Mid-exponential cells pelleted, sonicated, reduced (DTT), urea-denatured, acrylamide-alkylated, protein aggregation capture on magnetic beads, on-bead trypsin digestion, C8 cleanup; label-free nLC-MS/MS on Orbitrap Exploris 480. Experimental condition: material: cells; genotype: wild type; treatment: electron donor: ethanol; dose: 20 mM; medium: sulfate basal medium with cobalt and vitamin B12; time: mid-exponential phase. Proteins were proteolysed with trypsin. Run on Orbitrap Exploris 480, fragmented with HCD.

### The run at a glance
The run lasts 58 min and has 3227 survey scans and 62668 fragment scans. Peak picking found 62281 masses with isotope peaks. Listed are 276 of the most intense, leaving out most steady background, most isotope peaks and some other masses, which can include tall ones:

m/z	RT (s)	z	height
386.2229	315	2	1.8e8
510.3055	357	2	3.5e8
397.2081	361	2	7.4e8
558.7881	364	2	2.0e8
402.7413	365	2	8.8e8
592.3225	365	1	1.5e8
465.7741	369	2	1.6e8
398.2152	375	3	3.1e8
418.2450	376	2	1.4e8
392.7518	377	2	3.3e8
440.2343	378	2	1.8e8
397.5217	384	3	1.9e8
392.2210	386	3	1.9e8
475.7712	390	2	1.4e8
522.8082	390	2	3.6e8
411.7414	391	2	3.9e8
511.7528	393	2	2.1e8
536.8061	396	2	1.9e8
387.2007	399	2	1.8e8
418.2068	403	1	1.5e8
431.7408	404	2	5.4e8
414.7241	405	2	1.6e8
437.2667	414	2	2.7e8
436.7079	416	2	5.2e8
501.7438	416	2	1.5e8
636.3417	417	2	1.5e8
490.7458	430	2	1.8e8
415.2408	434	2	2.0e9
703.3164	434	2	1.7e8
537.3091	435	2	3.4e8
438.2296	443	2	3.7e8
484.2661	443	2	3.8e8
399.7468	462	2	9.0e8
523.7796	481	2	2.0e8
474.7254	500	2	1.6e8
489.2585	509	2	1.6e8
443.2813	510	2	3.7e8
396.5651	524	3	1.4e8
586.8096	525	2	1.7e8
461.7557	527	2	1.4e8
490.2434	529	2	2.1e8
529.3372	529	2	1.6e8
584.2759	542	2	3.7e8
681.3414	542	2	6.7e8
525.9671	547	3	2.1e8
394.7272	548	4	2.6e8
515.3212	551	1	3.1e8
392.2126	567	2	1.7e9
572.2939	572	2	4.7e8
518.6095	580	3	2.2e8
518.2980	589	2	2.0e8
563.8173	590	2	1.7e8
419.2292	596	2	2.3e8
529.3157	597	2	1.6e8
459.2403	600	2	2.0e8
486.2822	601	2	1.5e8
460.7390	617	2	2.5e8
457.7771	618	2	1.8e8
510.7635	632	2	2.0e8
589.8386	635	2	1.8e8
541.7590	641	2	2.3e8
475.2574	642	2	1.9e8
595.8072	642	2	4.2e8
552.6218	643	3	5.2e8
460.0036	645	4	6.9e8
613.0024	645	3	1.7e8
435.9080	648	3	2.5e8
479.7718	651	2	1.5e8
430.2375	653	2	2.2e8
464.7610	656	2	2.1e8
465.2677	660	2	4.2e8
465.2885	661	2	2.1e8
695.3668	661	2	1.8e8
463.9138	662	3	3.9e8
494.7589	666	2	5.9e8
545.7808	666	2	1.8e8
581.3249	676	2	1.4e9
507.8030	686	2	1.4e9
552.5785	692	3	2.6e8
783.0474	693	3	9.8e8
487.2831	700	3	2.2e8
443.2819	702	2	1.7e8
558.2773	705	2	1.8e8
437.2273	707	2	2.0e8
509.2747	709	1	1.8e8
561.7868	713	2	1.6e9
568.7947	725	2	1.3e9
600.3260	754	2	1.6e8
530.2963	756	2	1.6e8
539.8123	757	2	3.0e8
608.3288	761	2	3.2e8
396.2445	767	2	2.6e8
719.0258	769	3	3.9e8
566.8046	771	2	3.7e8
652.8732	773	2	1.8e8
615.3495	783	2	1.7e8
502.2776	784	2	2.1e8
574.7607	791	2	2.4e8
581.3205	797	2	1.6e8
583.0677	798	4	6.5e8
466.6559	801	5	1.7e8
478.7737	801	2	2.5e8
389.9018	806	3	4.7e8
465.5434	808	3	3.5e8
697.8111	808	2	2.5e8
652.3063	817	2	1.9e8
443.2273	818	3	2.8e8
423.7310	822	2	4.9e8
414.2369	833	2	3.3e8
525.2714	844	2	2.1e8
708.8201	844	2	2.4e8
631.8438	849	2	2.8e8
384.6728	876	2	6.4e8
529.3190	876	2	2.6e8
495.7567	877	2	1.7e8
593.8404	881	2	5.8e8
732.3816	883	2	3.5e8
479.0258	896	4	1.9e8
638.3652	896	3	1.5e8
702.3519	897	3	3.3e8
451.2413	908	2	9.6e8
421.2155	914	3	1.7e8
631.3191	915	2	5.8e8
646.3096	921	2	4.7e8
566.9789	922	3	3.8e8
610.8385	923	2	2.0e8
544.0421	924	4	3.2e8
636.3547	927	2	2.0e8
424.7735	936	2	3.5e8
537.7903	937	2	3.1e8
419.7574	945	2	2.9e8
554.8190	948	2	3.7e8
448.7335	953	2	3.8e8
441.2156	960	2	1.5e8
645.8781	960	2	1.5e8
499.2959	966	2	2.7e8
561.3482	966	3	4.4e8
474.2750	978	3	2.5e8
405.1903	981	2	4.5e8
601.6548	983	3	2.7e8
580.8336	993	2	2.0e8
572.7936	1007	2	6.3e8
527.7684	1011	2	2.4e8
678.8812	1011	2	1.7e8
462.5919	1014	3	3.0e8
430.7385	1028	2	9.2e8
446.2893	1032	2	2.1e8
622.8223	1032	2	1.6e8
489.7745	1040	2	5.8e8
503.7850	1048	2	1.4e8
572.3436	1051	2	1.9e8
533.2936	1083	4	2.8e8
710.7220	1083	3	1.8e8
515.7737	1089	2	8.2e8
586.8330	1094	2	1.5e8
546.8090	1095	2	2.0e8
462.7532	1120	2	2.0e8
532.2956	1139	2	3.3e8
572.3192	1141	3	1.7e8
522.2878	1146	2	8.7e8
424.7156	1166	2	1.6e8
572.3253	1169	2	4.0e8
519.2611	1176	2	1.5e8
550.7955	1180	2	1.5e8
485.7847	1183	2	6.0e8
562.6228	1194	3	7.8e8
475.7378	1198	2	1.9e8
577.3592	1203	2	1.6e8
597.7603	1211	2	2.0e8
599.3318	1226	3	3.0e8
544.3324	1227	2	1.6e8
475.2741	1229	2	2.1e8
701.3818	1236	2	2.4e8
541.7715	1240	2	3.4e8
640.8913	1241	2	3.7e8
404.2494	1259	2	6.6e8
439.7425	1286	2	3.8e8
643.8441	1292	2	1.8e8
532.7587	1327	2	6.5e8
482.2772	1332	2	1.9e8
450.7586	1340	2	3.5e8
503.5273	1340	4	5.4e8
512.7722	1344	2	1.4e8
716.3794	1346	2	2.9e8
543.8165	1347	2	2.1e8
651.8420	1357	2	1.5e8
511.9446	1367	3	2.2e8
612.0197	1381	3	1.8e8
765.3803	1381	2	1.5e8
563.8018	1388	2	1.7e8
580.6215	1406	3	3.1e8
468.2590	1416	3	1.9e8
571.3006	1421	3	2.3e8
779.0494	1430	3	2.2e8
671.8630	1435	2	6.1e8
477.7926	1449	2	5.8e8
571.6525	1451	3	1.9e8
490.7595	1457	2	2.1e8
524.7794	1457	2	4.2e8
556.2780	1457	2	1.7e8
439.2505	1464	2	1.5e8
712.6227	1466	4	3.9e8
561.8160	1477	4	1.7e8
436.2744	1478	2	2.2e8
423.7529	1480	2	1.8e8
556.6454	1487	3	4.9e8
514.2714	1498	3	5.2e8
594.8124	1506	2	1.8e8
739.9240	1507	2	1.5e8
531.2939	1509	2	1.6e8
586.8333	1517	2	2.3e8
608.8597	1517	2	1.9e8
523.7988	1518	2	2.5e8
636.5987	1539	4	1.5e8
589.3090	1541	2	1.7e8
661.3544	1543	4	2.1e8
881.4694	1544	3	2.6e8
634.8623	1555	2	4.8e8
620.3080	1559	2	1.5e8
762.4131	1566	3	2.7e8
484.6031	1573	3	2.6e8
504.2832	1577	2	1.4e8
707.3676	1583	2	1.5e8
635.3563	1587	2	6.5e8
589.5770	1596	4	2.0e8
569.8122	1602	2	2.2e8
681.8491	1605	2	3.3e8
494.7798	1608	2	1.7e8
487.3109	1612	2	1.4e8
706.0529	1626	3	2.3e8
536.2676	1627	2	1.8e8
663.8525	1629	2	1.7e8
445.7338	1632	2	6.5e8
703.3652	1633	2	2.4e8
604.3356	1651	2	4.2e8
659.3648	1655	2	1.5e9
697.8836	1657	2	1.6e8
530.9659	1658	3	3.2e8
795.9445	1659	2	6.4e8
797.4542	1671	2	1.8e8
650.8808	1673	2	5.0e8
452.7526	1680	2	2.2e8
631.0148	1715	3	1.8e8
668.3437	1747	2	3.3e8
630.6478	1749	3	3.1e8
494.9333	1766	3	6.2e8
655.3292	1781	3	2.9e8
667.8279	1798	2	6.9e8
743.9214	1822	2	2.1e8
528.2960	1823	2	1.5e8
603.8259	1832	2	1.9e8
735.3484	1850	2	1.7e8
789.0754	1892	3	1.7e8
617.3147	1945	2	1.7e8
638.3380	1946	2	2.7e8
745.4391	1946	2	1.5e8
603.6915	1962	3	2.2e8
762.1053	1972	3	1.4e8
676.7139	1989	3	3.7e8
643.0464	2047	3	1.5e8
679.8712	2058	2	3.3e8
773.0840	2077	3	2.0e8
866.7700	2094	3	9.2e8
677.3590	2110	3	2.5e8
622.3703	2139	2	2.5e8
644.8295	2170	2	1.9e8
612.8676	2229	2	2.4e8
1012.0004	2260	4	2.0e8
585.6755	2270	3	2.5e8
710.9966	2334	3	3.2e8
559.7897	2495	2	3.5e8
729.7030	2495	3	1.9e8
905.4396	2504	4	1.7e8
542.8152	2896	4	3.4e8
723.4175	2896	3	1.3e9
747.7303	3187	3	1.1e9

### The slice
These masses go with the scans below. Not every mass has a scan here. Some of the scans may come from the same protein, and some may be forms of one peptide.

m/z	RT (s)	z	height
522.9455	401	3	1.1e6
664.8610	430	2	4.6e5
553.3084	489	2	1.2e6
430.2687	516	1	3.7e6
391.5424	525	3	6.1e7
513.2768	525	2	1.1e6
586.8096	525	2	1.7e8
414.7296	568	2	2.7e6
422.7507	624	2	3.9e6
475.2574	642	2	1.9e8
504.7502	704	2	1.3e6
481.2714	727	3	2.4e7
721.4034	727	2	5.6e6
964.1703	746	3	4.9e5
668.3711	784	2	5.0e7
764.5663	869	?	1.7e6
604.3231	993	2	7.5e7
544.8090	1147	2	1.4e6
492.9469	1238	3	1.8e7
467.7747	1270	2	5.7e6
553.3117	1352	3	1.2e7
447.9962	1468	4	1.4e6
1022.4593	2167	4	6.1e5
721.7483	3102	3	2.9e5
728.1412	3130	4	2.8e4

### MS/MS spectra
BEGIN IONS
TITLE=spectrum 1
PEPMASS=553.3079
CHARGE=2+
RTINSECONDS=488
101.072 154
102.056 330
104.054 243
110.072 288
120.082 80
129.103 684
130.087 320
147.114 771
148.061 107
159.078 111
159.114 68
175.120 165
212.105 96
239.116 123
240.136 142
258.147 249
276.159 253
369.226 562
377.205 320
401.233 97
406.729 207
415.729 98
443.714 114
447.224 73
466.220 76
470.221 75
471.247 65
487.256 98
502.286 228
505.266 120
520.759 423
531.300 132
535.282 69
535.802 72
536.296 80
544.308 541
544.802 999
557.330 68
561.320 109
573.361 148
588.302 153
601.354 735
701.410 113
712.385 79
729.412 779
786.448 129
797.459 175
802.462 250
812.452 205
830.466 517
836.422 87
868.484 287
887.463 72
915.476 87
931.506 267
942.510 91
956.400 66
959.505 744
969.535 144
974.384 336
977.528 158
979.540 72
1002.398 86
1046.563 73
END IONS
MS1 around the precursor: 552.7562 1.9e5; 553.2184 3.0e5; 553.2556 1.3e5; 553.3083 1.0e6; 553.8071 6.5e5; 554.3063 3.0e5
First choice: RIMTVQTEK
Estimated confidence: confident, 99%
Source protein: Large ribosomal subunit protein uL29 (rpmC, A0A4P6HN06, Solidesulfovibrio carbinolicus)
Fragment assignments: parent-NH3++ at 544.802, b6 at 729.412, y1 at 147.114, b8 at 959.505, b5 at 601.354, y1-H2O at 129.103, parent-H2O++ at 544.308, b7 at 830.466, immonium E at 102.056, y1-NH3 at 130.087, y3 at 377.205, y8-H2O at 931.506, y2 at 276.159, a7 at 802.462, y2-H2O at 258.147, immonium M at 104.054, b4 at 502.286, b7-H2O++ at 406.729, b7-H2O at 812.452, immonium Q at 101.072, a5 at 573.361, y4 at 505.266, y4-H2O at 487.256, b7++ at 415.729, b3 at 401.233, y7 at 836.422, b6-NH3 at 712.385, b8-H2O++ at 471.247

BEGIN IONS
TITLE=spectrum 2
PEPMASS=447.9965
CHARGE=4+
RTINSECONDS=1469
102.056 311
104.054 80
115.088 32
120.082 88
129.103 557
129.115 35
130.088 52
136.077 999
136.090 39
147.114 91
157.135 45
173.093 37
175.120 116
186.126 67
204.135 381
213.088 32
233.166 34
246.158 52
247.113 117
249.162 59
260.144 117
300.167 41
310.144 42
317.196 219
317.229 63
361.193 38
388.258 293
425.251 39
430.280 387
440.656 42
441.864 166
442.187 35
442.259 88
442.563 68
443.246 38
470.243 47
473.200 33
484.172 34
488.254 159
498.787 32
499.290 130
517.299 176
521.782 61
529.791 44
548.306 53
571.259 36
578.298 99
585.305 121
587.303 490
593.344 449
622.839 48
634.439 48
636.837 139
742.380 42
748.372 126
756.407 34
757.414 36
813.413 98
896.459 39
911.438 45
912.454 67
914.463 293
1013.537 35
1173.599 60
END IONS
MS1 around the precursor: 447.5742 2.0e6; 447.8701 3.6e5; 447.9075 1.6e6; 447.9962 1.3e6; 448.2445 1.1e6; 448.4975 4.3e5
First choice: MKTAELRDLDVEALGK
Estimated confidence: confident, 99%
Source protein: Large ribosomal subunit protein uL29 (rpmC, A0A4P6HN06, Solidesulfovibrio carbinolicus)
Fragment assignments: y1-H2O at 129.103, b10++ at 587.303, y2 at 204.135, immonium E at 102.056, y4 at 388.258, y5 at 517.299, b11++ at 636.837, y5-H2O at 499.290, b2 at 260.144, b10-H2O++ at 578.298, b15-NH3++ at 813.413, y1 at 147.114, immonium M at 104.054, y2-H2O at 186.126, b10 at 1173.599, y1-NH3 at 130.088, b9++ at 529.791, b3 at 361.193, immonium R at 129.115, y14-H2O++ at 756.407
Likely interfering peptide: KFPDPYYIAAR, charge 3, m/z 447.57; its peaks: y1 at 175.120, y2 at 246.158, y3 at 317.196, y4 at 430.280, b4 at 488.254, b5 at 585.305, y5 at 593.344, b6 at 748.372, b7 at 911.438

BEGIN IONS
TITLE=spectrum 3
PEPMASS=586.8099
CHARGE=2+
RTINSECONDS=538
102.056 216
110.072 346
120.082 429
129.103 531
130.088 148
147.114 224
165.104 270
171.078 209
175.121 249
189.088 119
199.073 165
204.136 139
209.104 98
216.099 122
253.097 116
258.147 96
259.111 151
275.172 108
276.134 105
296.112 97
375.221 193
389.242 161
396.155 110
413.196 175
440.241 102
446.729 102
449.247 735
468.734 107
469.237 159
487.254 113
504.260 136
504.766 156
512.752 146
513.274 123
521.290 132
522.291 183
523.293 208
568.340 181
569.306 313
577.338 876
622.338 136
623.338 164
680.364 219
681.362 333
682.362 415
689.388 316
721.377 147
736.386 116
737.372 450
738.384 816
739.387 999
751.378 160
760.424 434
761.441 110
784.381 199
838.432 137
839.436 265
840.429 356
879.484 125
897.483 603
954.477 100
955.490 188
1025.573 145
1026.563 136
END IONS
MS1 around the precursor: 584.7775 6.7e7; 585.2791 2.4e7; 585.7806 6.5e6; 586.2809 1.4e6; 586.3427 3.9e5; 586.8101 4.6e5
First choice: FQHATAQLEK
Estimated confidence: confident, 99%
Source protein: Large ribosomal subunit protein uL29 (rpmC, A0A4P6HN06, Solidesulfovibrio carbinolicus)
Fragment assignments: y8++ at 449.247, y8 at 897.483, y1-H2O at 129.103, y7 at 760.424, immonium F at 120.082, immonium H at 110.072, y6 at 689.388, y1 at 147.114, immonium E at 102.056, b7 at 784.381, b3 at 413.196, y3 at 389.242, y9-NH3++ at 504.766, b2-NH3 at 259.111, y1-NH3 at 130.088, y8-H2O at 879.484, y9++ at 513.274, b2 at 276.134, y8-H2O++ at 440.241, y2-H2O at 258.147

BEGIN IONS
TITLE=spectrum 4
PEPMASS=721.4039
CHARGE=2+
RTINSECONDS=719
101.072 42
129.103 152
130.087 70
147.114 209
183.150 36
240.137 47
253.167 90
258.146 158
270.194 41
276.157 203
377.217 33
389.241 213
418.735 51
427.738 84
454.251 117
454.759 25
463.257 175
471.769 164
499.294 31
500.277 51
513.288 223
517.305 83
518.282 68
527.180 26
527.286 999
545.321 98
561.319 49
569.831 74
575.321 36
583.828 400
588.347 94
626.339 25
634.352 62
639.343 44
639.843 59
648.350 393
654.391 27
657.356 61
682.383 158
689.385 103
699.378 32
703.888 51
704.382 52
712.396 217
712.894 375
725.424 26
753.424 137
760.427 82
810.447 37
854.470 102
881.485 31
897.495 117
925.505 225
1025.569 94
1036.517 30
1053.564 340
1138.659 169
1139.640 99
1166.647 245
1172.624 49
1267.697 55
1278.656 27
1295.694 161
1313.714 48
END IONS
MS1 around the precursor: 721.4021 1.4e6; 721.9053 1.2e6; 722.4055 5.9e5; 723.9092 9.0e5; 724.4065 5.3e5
Compared with scan 3, this peptide measures about 269.19 Da heavier. Recurring here: that scan's y1, y3, y6 and y7. Moved by the same mass: that scan's b2 to 545.321 (b4 here), b3 to 682.383 (b5 here), b7 to 1053.564 (b9 here).
First choice: LRFQHATAQLEK
Estimated confidence: confident, 99%
Source protein: Large ribosomal subunit protein uL29 (rpmC, A0A4P6HN06, Solidesulfovibrio carbinolicus)
Fragment assignments: b9++ at 527.286, b10++ at 583.828, b11++ at 648.350, parent-NH3++ at 712.894, b9 at 1053.564, b10 at 1166.647, b8 at 925.505, parent-H2O++ at 712.396, y3 at 389.241, y1 at 147.114, y2 at 276.157, b8++ at 463.257, a10 at 1138.659, b11 at 1295.694, y2-H2O at 258.146, b5 at 682.383, y1-H2O at 129.103, b6 at 753.424, b8-H2O++ at 454.251, y6 at 689.385, b7 at 854.470, b4 at 545.321, a9 at 1025.569, b2-NH3 at 253.167, b7++ at 427.738, y4 at 517.305, y7 at 760.427, y1-NH3 at 130.087, b9-H2O++ at 518.282, b11-NH3++ at 639.843, a11 at 1267.697, b7-H2O++ at 418.735, y4-NH3 at 500.277, y10 at 1172.624, b11-H2O++ at 639.343, immonium Q at 101.072, b2 at 270.194, b10-NH3++ at 575.321, b6++ at 377.217, y4-H2O at 499.294, b11-NH3 at 1278.656, a5 at 654.391, a6 at 725.424

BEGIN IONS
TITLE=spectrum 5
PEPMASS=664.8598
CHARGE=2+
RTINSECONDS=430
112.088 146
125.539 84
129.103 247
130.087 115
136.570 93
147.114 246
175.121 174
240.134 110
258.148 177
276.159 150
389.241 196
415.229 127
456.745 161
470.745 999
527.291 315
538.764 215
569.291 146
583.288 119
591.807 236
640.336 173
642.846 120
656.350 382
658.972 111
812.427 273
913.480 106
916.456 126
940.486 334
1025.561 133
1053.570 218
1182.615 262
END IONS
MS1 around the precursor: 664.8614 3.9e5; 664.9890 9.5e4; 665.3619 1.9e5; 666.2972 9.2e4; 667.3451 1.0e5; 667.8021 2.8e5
Compared with scan 4, the neutral mass is about 113.09 Da lighter. Recurring here: that scan's y1, y2 and y3. Shifted by that mass, divided by the ion's charge: that scan's b5 to 569.291 (b4 here), b6 to 640.336 (b5 here), b8 to 812.427 (b7 here), b9 to 940.486 (b8 here), b9++ to 470.745 (b8++ here).
First choice: RFQHATAQLEK
Estimated confidence: confident, 99%
Source protein: Large ribosomal subunit protein uL29 (rpmC, A0A4P6HN06, Solidesulfovibrio carbinolicus)
Fragment assignments: b8++ at 470.745, parent-NH3++ at 656.350, b8 at 940.486, b9++ at 527.291, b7 at 812.427, b10 at 1182.615, y1-H2O at 129.103, y1 at 147.114, b10++ at 591.807, b9 at 1053.570, y3 at 389.241, y2-H2O at 258.148, b5 at 640.336, y2 at 276.159, immonium R-NH3 at 112.088, b4 at 569.291, y9 at 1025.561, b10-NH3++ at 583.288, y1-NH3 at 130.087

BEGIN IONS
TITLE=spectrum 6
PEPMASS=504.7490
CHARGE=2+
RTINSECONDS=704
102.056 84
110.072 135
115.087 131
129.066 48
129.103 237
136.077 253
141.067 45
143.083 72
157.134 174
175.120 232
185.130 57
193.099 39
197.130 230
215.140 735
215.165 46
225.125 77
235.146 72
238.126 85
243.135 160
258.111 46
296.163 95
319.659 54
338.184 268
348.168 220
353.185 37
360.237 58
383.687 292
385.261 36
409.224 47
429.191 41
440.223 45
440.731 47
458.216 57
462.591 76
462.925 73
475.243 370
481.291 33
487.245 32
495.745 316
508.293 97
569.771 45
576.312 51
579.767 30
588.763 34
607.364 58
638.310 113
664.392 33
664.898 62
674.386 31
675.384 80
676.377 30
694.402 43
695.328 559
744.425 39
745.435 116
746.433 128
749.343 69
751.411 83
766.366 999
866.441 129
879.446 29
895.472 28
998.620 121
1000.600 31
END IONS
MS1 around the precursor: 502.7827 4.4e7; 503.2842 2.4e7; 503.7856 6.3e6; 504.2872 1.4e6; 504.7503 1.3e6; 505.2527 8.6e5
First choice: ELAGYHYR
Estimated confidence: fairly confident, 90%
Source protein: 3',5'-cyclic-nucleotide phosphodiesterase (C3Y92_06905, A0A4P6HZW7, Solidesulfovibrio carbinolicus)
Fragment assignments: y6 at 766.366, a2 at 215.140, y5 at 695.328, y3 at 475.243, parent-H2O++ at 495.745, y6++ at 383.687, y2 at 338.184, immonium Y at 136.077, y1 at 175.120, y5++ at 348.168, internal-LA-CO at 157.134, b2 at 243.135, immonium H at 110.072, y4 at 638.310, b3-H2O at 296.163, a1 at 102.056, b2-H2O at 225.125, y6-NH3 at 749.343, y3-NH3 at 458.216, internal-LA at 185.130, y4++ at 319.659, internal-AG at 129.066, internal-AGYH at 429.191, b4-H2O at 353.185, y7 at 879.446

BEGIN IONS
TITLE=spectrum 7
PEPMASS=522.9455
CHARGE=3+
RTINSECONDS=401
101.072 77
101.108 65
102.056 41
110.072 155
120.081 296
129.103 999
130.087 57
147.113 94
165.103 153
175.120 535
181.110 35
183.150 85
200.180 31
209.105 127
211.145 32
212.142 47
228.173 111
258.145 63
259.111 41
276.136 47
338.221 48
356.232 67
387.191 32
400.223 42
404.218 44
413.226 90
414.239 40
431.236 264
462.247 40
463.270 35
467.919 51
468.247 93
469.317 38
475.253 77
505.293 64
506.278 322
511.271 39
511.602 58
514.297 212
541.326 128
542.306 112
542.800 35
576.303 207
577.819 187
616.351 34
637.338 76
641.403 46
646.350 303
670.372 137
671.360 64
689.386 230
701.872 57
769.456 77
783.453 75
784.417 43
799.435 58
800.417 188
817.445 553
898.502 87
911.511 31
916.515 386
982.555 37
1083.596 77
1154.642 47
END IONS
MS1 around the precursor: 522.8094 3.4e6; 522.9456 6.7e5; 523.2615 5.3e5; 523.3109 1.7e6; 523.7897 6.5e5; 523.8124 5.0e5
Relative to scan 3, the neutral mass is about 394.21 Da heavier. Recurring here: that scan's b2. Shifted by that mass, divided by the ion's charge: that scan's y1 to 541.326 (y4 here), y3 to 783.453 (y6 here), y6 to 1083.596 (y9 here), y7 to 1154.642 (y10 here), y8++ to 646.350 (y11++ here).
First choice: FQHATAQLEKTHR
Estimated confidence: confident, 99%
Source protein: Large ribosomal subunit protein uL29 (rpmC, A0A4P6HN06, Solidesulfovibrio carbinolicus)
Fragment assignments: y1 at 175.120, y11++ at 646.350, immonium F at 120.081, y11+++ at 431.236, y10++ at 577.819, immonium H at 110.072, y5 at 670.372, y4 at 541.326, y9++ at 542.306, y3 at 413.226, y9 at 1083.596, immonium Q at 101.072, y11-H2O++ at 637.338, y6 at 783.453, immonium K at 101.108, y12-NH3++ at 701.872, y10 at 1154.642, b2 at 276.136, b2-NH3 at 259.111, immonium E at 102.056, internal-TAQL at 414.239, y8 at 982.555, y7 at 911.511
Likely interfering peptide: KVQITAQEK, charge 2, m/z 522.81; its peaks: y1 at 147.113, b2 at 228.173, b3 at 356.232, y3 at 404.218, b4 at 469.317, y4 at 475.253, y5 at 576.303, b6 at 641.403, y6 at 689.386, y7 at 817.445, b8 at 898.502, y8 at 916.515

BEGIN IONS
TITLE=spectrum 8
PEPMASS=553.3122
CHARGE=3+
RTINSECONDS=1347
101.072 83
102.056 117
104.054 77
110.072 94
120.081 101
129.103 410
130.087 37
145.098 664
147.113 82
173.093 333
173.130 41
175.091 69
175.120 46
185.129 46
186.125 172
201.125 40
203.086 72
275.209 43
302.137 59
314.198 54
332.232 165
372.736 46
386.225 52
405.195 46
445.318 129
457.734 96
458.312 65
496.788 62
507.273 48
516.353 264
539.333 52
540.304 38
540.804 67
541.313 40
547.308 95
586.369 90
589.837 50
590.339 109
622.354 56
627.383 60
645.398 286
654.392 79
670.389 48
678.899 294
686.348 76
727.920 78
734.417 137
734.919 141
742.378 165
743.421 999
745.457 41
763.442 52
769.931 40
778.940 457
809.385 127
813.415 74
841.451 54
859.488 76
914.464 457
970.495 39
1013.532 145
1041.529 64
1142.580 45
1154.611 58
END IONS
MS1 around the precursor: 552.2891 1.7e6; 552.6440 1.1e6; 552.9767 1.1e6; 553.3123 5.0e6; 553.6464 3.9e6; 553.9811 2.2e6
First choice: TAELRDLDVEALGKK
Estimated confidence: confident, 99%
Source protein: Large ribosomal subunit protein uL29 (rpmC, A0A4P6HN06, Solidesulfovibrio carbinolicus)
Fragment assignments: y13++ at 743.421, a2 at 145.098, y14++ at 778.940, b8 at 914.464, y1-H2O at 129.103, b2 at 173.093, y12++ at 678.899, y6 at 645.398, y5 at 516.353, internal-GK at 186.125, y3 at 332.232, b9 at 1013.532, y13-H2O++ isotope at 734.919, y13-H2O++ at 734.417, y4 at 445.318, immonium E at 102.056, b8++ at 457.734, parent-H2O+++ at 547.308, y1 at 147.113, b6 at 686.348, y8 at 859.488, y6-H2O at 627.383, b3 at 302.137, y11++ at 622.354, y6-H2O++ at 314.198, y12-NH3++ at 670.389, b9++ at 507.273, y7++ at 372.736, internal-AL at 185.129, b10 at 1142.580, y2 at 275.209, y14-H2O++ at 769.931, y1-NH3 at 130.087

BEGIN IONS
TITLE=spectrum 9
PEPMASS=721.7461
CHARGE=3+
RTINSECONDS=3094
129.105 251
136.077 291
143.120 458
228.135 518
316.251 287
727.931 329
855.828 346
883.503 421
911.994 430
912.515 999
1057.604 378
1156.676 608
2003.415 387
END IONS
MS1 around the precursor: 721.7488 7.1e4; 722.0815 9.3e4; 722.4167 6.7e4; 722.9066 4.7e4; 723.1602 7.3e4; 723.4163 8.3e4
First choice: GLGLGPDVAQVVEADVVKALGR
Estimated confidence: fairly confident, 90%
Source protein: 16S rRNA (Guanine(966)-N(2))-methyltransferase RsmD (rsmD, A0A4P6HLN9, Solidesulfovibrio carbinolicus)
Fragment assignments: y11 at 1156.676, b3 at 228.135, a2 at 143.120, y18++ at 911.994, y17++ at 883.503, y10 at 1057.604, y14++ at 727.931

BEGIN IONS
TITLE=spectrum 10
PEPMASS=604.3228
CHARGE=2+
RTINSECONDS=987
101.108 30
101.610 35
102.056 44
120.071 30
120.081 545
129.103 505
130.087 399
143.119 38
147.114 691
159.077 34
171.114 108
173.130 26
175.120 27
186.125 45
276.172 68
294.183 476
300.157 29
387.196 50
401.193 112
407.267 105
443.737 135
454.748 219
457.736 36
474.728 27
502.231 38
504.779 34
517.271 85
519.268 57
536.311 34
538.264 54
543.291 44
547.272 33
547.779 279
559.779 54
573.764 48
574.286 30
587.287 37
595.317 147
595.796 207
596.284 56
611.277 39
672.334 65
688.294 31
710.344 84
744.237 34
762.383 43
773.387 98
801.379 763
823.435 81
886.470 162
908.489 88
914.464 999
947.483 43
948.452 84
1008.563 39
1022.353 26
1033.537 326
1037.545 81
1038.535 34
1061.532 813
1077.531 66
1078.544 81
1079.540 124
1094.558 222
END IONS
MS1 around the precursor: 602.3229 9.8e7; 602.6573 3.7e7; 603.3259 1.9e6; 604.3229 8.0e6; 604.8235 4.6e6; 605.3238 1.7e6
First choice: LGESREELFK
Estimated confidence: confident, 99%
Source protein: Large ribosomal subunit protein uL29 (rpmC, A0A4P6HN06, Solidesulfovibrio carbinolicus)
Fragment assignments: b8 at 914.464, b9 at 1061.532, b7 at 801.379, y1 at 147.114, immonium F at 120.081, y1-H2O at 129.103, y2 at 294.183, y1-NH3 at 130.087, a9 at 1033.537, y9++ at 547.779, y9 at 1094.558, y7++ at 454.748, a8 at 886.470, parent-H2O++ at 595.317, b7++ at 401.193, b2 at 171.114, y3 at 407.267, a7 at 773.387, y7 at 908.489, y2-H2O at 276.172, y9-NH3 at 1077.531, b6 at 672.334, y8++ at 519.268, immonium E at 102.056, b5 at 543.291, internal-ESRE at 502.231, a2 at 143.119, b8++ at 457.736, y4 at 536.311, immonium K at 101.108, b3 at 300.157

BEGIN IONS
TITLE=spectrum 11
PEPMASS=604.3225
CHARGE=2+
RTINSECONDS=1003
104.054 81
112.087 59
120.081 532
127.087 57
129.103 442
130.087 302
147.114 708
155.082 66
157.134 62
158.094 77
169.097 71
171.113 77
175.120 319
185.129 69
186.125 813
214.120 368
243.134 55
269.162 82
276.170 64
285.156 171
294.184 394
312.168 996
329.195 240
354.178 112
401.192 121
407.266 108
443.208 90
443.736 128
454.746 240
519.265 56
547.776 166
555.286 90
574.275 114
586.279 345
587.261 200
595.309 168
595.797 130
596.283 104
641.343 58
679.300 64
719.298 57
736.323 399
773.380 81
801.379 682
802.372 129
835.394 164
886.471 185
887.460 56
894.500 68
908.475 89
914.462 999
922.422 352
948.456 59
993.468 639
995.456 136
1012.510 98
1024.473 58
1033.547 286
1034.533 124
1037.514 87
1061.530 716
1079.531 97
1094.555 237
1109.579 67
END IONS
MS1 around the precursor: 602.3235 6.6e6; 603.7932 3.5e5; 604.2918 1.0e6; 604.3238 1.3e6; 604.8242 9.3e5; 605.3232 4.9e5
The same precursor as scan 10 and at about the same time. Recurring here: scan 10's y1, y2, y3, y7, y7++, y8++, y9 and y9++.
First choice: LGESREELFK
Estimated confidence: confident, 99%
Source protein: Large ribosomal subunit protein uL29 (rpmC, A0A4P6HN06, Solidesulfovibrio carbinolicus)
Fragment assignments: b8 at 914.462, b9 at 1061.530, y1 at 147.114, b7 at 801.379, immonium F at 120.081, y1-H2O at 129.103, y2 at 294.184, y1-NH3 at 130.087, y7++ at 454.746, y9 at 1094.555, a8 at 886.471, parent-H2O++ at 595.309, y9++ at 547.776, parent-NH3++ at 595.797, b7++ at 401.192, y3 at 407.266, y7 at 908.475, y8 at 1037.514, a7 at 773.380, b2 at 171.113, y2-H2O at 276.170, immonium R-NH3 at 112.087, y8++ at 519.265, internal-EL at 243.134
Likely interfering peptide: NVASVGNQMMR, charge 2, m/z 603.79; its peaks: y1 at 175.120, b2 at 214.120, b3 at 285.156, y5 at 679.300, y6 at 736.323, y7 at 835.394, y8 at 922.422, y9 at 993.468

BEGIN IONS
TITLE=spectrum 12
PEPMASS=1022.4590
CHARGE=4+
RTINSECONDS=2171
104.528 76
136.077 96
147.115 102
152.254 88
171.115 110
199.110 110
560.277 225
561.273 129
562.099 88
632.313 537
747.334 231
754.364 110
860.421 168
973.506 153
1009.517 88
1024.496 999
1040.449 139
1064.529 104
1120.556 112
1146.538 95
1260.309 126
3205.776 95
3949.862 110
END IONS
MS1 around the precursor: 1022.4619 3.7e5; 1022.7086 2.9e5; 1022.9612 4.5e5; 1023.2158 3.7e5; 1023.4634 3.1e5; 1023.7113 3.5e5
First choice: none found

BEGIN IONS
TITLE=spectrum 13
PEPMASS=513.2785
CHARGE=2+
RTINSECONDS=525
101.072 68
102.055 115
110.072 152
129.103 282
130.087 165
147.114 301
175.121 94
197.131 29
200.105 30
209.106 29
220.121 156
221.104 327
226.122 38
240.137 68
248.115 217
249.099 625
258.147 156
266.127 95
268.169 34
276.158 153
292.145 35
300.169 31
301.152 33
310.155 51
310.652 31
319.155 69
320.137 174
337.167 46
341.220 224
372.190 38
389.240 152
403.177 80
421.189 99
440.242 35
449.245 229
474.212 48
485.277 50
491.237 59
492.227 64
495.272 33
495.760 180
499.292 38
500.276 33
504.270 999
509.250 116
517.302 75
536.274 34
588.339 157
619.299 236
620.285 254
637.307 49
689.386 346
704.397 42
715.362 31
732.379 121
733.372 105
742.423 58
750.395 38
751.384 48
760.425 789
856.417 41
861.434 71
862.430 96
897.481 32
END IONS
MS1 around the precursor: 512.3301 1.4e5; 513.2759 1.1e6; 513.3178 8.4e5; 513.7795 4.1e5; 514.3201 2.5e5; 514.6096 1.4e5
Relative to scan 3, this peptide measures about 147.06 Da lighter. The two peak together, so the shorter may have broken off the longer in the ion source. The peaks in common include scan 3's y1, y3, y6, y7, y8 and y8++. Shifted by that mass: scan 3's b3 to 266.127 (b2 here), b7 to 637.307 (b6 here).
First choice: QHATAQLEK
Estimated confidence: confident, 99%
Source protein: Large ribosomal subunit protein uL29 (rpmC, A0A4P6HN06, Solidesulfovibrio carbinolicus)
Fragment assignments: parent-H2O++ at 504.270, y7 at 760.425, b2-NH3 at 249.099, y6 at 689.386, y1 at 147.114, y1-H2O at 129.103, b6-NH3 at 620.285, b6-H2O at 619.299, y8++ at 449.245, b2-H2O at 248.115, b3-NH3 at 320.137, y1-NH3 at 130.087, y5 at 588.339, y2-H2O at 258.147, y2 at 276.158, y3 at 389.240, immonium H at 110.072, b7-H2O at 732.379, b5 at 509.250, immonium E at 102.055, b7-NH3 at 733.372, b4-NH3 at 421.189, b2 at 266.127, y4 at 517.302, b8-H2O at 861.434, b6++ at 319.155, a1 at 101.072, b5-NH3 at 492.227, b5-H2O at 491.237, y7-H2O at 742.423, b6-H2O++ at 310.155, b6 at 637.307, b3 at 337.167, internal-ATAQ at 372.190, b7 at 750.395, y4-H2O at 499.292, y8-H2O++ at 440.242, y4-NH3 at 500.276, internal-TAQ at 301.152, y8 at 897.481, internal-AQ at 200.105, internal-HA at 209.106

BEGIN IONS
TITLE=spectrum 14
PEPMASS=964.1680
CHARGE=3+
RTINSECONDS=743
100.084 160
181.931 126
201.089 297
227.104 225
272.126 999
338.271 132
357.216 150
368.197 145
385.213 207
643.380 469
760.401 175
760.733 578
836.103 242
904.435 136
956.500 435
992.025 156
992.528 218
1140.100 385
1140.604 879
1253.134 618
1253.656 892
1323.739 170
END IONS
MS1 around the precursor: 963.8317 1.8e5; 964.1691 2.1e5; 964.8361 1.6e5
First choice: not identified

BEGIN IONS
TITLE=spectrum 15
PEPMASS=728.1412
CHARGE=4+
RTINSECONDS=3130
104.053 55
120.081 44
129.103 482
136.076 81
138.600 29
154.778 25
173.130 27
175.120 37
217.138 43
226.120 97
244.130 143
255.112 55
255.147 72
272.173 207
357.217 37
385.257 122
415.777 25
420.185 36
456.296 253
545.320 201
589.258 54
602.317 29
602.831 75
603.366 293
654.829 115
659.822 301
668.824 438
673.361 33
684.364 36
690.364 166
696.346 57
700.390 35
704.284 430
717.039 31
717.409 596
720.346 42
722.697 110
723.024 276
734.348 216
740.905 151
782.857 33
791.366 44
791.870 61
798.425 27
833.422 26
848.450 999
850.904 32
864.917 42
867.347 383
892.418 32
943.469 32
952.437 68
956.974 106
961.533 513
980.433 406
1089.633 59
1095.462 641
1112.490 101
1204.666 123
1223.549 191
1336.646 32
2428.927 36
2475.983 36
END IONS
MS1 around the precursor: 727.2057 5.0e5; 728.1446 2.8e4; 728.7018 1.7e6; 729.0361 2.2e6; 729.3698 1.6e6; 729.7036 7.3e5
First choice: no confident match
Several fragments fit a peptide of similar m/z: DRMWDYLDKLMNFALPR, charge 3, m/z 728.70; its peaks: y1 at 175.120, y2 at 272.173, y3 at 385.257, y4 at 456.296, b4 at 589.258, b5 at 704.284, y6 at 717.409, y7 at 848.450, b6 at 867.347, y8 at 961.533, b7 at 980.433, b8 at 1095.462, b9 at 1223.549

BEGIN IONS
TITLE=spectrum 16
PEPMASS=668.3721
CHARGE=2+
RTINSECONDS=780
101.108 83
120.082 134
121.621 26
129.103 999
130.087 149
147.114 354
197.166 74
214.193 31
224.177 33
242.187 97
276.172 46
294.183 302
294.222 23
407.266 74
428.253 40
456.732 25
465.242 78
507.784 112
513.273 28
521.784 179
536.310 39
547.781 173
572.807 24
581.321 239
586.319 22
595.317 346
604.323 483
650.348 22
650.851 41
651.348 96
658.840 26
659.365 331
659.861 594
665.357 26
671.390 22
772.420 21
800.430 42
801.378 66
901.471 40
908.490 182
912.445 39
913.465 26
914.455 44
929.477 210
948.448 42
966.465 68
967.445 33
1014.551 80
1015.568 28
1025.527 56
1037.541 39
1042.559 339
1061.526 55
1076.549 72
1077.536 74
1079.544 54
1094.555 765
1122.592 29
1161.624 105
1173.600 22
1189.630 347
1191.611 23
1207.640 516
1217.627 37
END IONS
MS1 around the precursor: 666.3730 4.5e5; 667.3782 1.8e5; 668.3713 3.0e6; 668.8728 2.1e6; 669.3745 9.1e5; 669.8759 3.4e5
Against scan 10, this peptide measures about 128.10 Da heavier. The peaks in common include scan 10's y1, y2, y3, y4, y7, y9 and y9++. Shifted by that mass, divided by the ion's charge: that scan's b3 to 428.253 (b4 here), b5 to 671.390 (b6 here), b6 to 800.430 (b7 here), b7 to 929.477 (b8 here), b7++ to 465.242 (b8++ here).
First choice: KLGESREELFK
Estimated confidence: confident, 99%
Source protein: Large ribosomal subunit protein uL29 (rpmC, A0A4P6HN06, Solidesulfovibrio carbinolicus)
Fragment assignments: y1-H2O at 129.103, y9 at 1094.555, parent-NH3++ at 659.861, y10 at 1207.640, y10++ at 604.323, y1 at 147.114, b10 at 1189.630, b10++ at 595.317, b9 at 1042.559, parent-H2O++ at 659.365, y2 at 294.183, b8 at 929.477, y7 at 908.490, b9++ at 521.784, y9++ at 547.781, y1-NH3 at 130.087, immonium F at 120.082, b2 at 242.187, a1 at 101.108, b8++ at 465.242, y3 at 407.266, y9-NH3 at 1077.536, y9-H2O at 1076.549, b9-NH3 at 1025.527, y2-H2O at 276.172, b7 at 800.430, b4 at 428.253, y4 at 536.310, b8-NH3 at 912.445, y8 at 1037.541, b2-H2O at 224.177, a2 at 214.193, b9-NH3++ at 513.273, y5 at 665.357, b8-NH3++ at 456.732, b6 at 671.390, b10-H2O++ at 586.319

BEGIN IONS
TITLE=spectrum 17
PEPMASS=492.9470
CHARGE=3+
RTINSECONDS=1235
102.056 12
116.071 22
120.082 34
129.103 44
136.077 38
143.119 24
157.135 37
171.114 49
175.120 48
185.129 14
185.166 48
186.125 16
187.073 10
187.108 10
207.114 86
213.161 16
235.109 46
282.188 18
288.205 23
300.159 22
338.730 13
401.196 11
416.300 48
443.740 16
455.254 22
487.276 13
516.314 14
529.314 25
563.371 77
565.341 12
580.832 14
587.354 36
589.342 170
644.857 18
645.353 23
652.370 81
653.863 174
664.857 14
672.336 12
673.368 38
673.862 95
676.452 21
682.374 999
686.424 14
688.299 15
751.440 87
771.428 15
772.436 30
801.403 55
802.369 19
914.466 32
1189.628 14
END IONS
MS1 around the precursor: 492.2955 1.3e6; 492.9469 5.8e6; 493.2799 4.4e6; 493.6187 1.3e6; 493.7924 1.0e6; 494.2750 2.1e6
Relative to scan 10, the neutral mass is about 269.19 Da heavier. Recurring here: scan 10's b2, b3, b6, b7++ and b8. Moved by the same mass, divided by the ion's charge: scan 10's y1 to 416.300 (y3 here), y2 to 563.371 (y4 here), y3 to 676.452 (y5 here), y7++ to 589.342 (y9++ here), y8++ to 653.863 (y10++ here).
First choice: LGESREELFKLR
Estimated confidence: confident, 99%
Source protein: Large ribosomal subunit protein uL29 (rpmC, A0A4P6HN06, Solidesulfovibrio carbinolicus)
Fragment assignments: y11++ at 682.374, y10++ at 653.863, y9++ at 589.342, y11-NH3++ at 673.862, y4 at 563.371, b2 at 171.114, y1 at 175.120, y3 at 416.300, y11-H2O++ at 673.368, immonium F at 120.082, b8 at 914.466, a2 at 143.119, y2 at 288.205, y10-NH3++ at 645.353, b3 at 300.159, y11+++ at 455.254, y5 at 676.452, y4++ at 282.188, y10-H2O++ at 644.857, y9-NH3++ at 580.832, b10 at 1189.628, parent-NH3+++ at 487.276, y5++ at 338.730, immonium E at 102.056, b6 at 672.336, b7++ at 401.196, internal-GE at 187.073

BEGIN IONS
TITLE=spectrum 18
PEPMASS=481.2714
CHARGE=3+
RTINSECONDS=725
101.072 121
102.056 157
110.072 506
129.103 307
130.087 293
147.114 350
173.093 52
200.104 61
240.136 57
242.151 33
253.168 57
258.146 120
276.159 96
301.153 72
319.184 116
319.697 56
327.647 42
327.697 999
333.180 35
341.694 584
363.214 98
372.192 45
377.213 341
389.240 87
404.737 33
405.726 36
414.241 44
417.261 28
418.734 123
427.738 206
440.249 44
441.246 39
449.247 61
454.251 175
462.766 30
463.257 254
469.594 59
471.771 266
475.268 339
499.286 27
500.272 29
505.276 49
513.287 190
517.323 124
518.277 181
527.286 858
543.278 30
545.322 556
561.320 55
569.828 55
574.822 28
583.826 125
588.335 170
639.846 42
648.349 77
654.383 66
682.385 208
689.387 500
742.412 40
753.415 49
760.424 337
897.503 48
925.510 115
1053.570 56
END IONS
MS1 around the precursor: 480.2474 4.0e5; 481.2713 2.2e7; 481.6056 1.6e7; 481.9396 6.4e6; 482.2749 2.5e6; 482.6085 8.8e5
Same neutral mass as scan 4, at another charge and at about the same time. The peaks in common include scan 4's b9++, b10++, b11++, y1, y2, y3, y6 and y7.
First choice: LRFQHATAQLEK
Estimated confidence: confident, 99%
Source protein: Large ribosomal subunit protein uL29 (rpmC, A0A4P6HN06, Solidesulfovibrio carbinolicus)
Fragment assignments: b9++ at 527.286, b5++ at 341.694, b4 at 545.322, immonium H at 110.072, y6 at 689.387, y1 at 147.114, b6++ at 377.213, parent-H2O+++ at 475.268, y7 at 760.424, y1-H2O at 129.103, y1-NH3 at 130.087, b8++ at 463.257, b5 at 682.385, b7++ at 427.738, b9-H2O++ at 518.277, b8-H2O++ at 454.251, y5 at 588.335, immonium E at 102.056, b10++ at 583.826, b7-H2O++ at 418.734, immonium Q at 101.072, y2-H2O at 258.146, b8 at 925.510, y2 at 276.159, y3 at 389.240, b11++ at 648.349, internal-TAQ at 301.153, a5 at 654.383, y8++ at 449.247, internal-AQ at 200.104, b2-NH3 at 253.168, b9 at 1053.570, internal-AT at 173.093, b6 at 753.415, internal-ATAQ at 372.192, b11-NH3++ at 639.846, y7-H2O at 742.412, b5-NH3++ at 333.180, internal-QL at 242.151, y4-NH3 at 500.272, b10-H2O++ at 574.822, b3 at 417.261, y4-H2O at 499.286

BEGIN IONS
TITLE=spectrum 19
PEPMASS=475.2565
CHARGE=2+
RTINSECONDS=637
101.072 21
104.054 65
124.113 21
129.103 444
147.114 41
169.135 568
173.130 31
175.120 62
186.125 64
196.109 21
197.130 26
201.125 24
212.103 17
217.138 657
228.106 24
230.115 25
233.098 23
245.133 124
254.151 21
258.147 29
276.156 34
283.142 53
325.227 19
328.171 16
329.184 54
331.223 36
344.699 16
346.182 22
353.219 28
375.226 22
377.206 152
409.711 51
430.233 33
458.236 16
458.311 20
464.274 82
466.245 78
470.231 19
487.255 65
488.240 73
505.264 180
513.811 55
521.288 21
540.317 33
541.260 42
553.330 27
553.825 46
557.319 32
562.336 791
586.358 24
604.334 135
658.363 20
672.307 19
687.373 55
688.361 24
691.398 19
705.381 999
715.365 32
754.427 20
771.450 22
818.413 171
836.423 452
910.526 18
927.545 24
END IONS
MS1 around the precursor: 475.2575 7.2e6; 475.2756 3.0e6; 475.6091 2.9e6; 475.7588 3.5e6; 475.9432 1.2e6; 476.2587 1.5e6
Relative to scan 1, this peptide measures about 156.10 Da lighter. Recurring here: scan 1's y1, y2, y3, y4 and y7. Moved by the same mass: scan 1's b3 to 245.133 (b2 here), b4 to 346.182 (b3 here).
First choice: IMTVQTEK
Estimated confidence: confident, 99%
Source protein: Large ribosomal subunit protein uL29 (rpmC, A0A4P6HN06, Solidesulfovibrio carbinolicus)
Fragment assignments: y6 at 705.381, a2 at 217.138, y7 at 836.423, y1-H2O at 129.103, y4 at 505.264, y7-H2O at 818.413, y3 at 377.206, y5 at 604.334, b2 at 245.133, y4-NH3 at 488.240, y4-H2O at 487.255, immonium M at 104.054, y6-H2O at 687.373, internal-TVQ at 329.184, y7-H2O++ at 409.711, y1 at 147.114, y2 at 276.156, internal-TVQT at 430.233, internal-TV-CO at 173.130, y2-H2O at 258.147, internal-QT at 230.115, internal-TV at 201.125, y6-NH3 at 688.361, internal-MT at 233.098, b3 at 346.182, immonium Q at 101.072, internal-QT-H2O at 212.103, b3-H2O at 328.171
Likely interfering peptide: DGKPVGVLTPERR, charge 3, m/z 475.28; its peaks: y1 at 175.120, y2 at 331.223, y4 at 557.319, y5 at 658.363, y6 at 771.450, y8 at 927.545

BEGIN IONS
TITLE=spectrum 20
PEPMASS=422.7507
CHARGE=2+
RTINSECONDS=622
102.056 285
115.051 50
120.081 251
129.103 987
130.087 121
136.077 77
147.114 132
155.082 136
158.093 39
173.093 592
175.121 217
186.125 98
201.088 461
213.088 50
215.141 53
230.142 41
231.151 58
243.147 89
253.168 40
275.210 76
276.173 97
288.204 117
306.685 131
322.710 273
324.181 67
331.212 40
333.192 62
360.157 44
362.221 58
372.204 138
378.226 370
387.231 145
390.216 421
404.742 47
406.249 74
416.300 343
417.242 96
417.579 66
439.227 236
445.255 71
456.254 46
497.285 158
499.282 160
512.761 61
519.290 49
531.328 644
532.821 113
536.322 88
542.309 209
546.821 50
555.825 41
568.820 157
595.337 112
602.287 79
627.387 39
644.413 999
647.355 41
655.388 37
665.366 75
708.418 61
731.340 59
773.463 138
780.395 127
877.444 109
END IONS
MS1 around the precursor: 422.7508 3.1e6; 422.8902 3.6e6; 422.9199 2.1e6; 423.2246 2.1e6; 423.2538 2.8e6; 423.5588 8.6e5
First choice: AELDKLR
Estimated confidence: fairly confident, 90%
Source protein: 3',5'-cyclic-nucleotide phosphodiesterase (C3Y92_06905, A0A4P6HZW7, Solidesulfovibrio carbinolicus)
Fragment assignments: y5 at 644.413, y4 at 531.328, a2 at 173.093, b2 at 201.088, y6-H2O++ at 378.226, y3 at 416.300, immonium E at 102.056, y5++ at 322.710, y1 at 175.121, y6++ at 387.231, y6 at 773.463, y2 at 288.204, y5-NH3 at 627.387, y1-NH3 at 158.093

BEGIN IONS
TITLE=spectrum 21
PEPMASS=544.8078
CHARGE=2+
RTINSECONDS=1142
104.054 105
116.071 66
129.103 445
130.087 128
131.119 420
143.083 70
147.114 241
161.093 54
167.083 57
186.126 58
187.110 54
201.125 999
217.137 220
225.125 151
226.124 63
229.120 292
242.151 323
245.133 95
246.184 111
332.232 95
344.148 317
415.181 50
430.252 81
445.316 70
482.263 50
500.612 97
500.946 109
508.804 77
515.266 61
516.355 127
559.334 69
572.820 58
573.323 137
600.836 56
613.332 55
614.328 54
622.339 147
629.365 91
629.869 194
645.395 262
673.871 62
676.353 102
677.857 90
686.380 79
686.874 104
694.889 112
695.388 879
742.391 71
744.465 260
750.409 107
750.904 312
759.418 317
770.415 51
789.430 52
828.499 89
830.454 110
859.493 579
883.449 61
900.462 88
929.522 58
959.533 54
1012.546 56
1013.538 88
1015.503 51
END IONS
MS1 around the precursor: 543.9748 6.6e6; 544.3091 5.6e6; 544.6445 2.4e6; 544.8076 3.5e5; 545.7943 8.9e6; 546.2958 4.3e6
First choice: DLDVEALGKK via the M+1 peak
Estimated confidence: confident, 99%
Source protein: Large ribosomal subunit protein uL29 (rpmC, A0A4P6HN06, Solidesulfovibrio carbinolicus)
Fragment assignments: a2 at 201.125, y8 at 859.493, y1-H2O at 129.103, internal-ALG at 242.151, b3 at 344.148, b2 at 229.120, y6 at 645.395, y7 at 744.465, y1 at 147.114, y1-NH3 at 130.087, y5 at 516.355, y3 at 332.232, y8++ at 430.252, y4 at 445.316

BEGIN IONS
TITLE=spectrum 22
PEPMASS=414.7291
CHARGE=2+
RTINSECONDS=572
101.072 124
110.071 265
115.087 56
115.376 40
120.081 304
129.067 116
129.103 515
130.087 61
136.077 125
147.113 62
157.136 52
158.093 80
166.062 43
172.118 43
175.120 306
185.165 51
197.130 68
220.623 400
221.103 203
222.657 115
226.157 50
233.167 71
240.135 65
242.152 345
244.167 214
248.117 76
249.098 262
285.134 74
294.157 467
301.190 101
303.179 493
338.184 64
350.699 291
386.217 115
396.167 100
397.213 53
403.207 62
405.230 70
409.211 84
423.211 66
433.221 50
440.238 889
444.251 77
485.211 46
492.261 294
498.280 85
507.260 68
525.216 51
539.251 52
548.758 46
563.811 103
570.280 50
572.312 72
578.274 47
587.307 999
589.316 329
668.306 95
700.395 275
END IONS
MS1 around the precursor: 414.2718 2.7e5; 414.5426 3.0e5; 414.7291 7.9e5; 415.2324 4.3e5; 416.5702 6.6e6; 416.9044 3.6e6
First choice: GALFHGAR
Estimated confidence: confident, 99%
Source protein: 16S rRNA (Guanine(966)-N(2))-methyltransferase RsmD (rsmD, A0A4P6HLN9, Solidesulfovibrio carbinolicus)
Fragment assignments: y5 at 587.307, y4 at 440.238, y3 at 303.179, y5++ at 294.157, y4++ at 220.623, b3 at 242.152, y1 at 175.120, immonium F at 120.081, y6++ at 350.699, y6 at 700.395, immonium H at 110.071, a2 at 101.072, b2 at 129.067, y7++ at 386.217, y1-NH3 at 158.093, internal-FH at 285.134, y4-NH3 at 423.211, y5-NH3 at 570.280

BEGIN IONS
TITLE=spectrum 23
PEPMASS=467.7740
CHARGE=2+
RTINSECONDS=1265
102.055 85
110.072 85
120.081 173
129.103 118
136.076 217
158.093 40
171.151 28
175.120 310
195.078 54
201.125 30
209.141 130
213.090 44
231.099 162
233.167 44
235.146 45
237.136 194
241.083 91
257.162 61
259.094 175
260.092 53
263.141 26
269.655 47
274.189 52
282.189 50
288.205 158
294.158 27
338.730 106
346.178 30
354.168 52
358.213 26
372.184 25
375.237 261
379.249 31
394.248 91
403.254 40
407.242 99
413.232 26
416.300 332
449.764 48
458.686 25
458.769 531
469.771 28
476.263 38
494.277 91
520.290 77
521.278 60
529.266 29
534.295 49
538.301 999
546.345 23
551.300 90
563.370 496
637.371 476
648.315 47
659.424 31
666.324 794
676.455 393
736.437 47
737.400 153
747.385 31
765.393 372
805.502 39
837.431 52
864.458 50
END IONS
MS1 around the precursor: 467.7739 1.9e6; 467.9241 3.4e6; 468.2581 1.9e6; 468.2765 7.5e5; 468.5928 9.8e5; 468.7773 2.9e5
Against scan 17, the neutral mass is about 542.29 Da lighter. Recurring here: that scan's y1, y2, y3, y4, y4++, y5 and y5++.
First choice: EELFKLR
Estimated confidence: confident, 99%
Source protein: Large ribosomal subunit protein uL29 (rpmC, A0A4P6HN06, Solidesulfovibrio carbinolicus)
Fragment assignments: parent-H2O++ at 458.769, y4 at 563.370, y5 at 676.455, y3 at 416.300, y1 at 175.120, b2 at 259.094, immonium F at 120.081, a2 at 231.099, y2 at 288.205, y5++ at 338.730, y6-H2O++ at 394.248, b2-H2O at 241.083, a1 at 102.055, b3-H2O at 354.168, y4++ at 282.189, y1-NH3 at 158.093, y6++ at 403.254, y6 at 805.502, y5-NH3 at 659.424, y4-NH3 at 546.345
Likely interfering peptide: HVGLSGDVVYTVR, charge 3, m/z 467.92; its peaks: b2 at 237.136, y2 at 274.189, b3 at 294.158, y3 at 375.237, b4 at 407.242, b5 at 494.277, y4 at 538.301, b6 at 551.300, y5 at 637.371, b7 at 666.324, y6 at 736.437, b8 at 765.393, b9 at 864.458

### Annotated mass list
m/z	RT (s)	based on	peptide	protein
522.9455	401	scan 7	FQHATAQLEKTHR	rpmC
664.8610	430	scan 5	RFQHATAQLEK	rpmC
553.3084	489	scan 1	RIMTVQTEK	rpmC
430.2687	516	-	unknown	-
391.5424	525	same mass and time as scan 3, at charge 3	FQHATAQLEK	rpmC
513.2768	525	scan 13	QHATAQLEK	rpmC
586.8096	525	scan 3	FQHATAQLEK	rpmC
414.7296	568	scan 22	GALFHGAR	rsmD
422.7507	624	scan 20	AELDKLR	3',5'-cyclic-nucleotide phosphodiesterase (A0A4P6HZW7)
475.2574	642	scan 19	IMTVQTEK	rpmC
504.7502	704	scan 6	ELAGYHYR	3',5'-cyclic-nucleotide phosphodiesterase (A0A4P6HZW7)
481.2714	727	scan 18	LRFQHATAQLEK	rpmC
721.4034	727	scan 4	LRFQHATAQLEK	rpmC
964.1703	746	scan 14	unknown	-
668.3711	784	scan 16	KLGESREELFK	rpmC
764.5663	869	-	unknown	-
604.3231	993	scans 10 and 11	LGESREELFK	rpmC
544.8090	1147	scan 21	DLDVEALGKK via the M+1 peak	rpmC
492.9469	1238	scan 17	LGESREELFKLR	rpmC
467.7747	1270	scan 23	EELFKLR	rpmC
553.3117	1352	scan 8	TAELRDLDVEALGKK	rpmC
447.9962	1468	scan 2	MKTAELRDLDVEALGK	rpmC
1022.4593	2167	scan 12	unknown	-
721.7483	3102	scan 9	GLGLGPDVAQVVEADVVKALGR	rsmD
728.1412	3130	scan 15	unknown	-

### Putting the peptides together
- Scans 1, 2, 3, 4, 5, 7, 8, 10, 11, 13, 16, 17, 18, 19, 21 and 23: 14 peptides of Large ribosomal subunit protein uL29 (rpmC, A0A4P6HN06, Solidesulfovibrio carbinolicus). These scans cover residues 1-42 and 52-60 of its 64 residues.
- Scans 6 and 20: 2 peptides of 3',5'-cyclic-nucleotide phosphodiesterase (C3Y92_06905, A0A4P6HZW7, Solidesulfovibrio carbinolicus). These scans cover residues 212-218 and 243-250 of its 260 residues.
- Scans 9 and 22: 2 peptides of 16S rRNA (Guanine(966)-N(2))-methyltransferase RsmD (rsmD, A0A4P6HLN9, Solidesulfovibrio carbinolicus). These scans cover residues 40-47 and 89-110 of its 200 residues.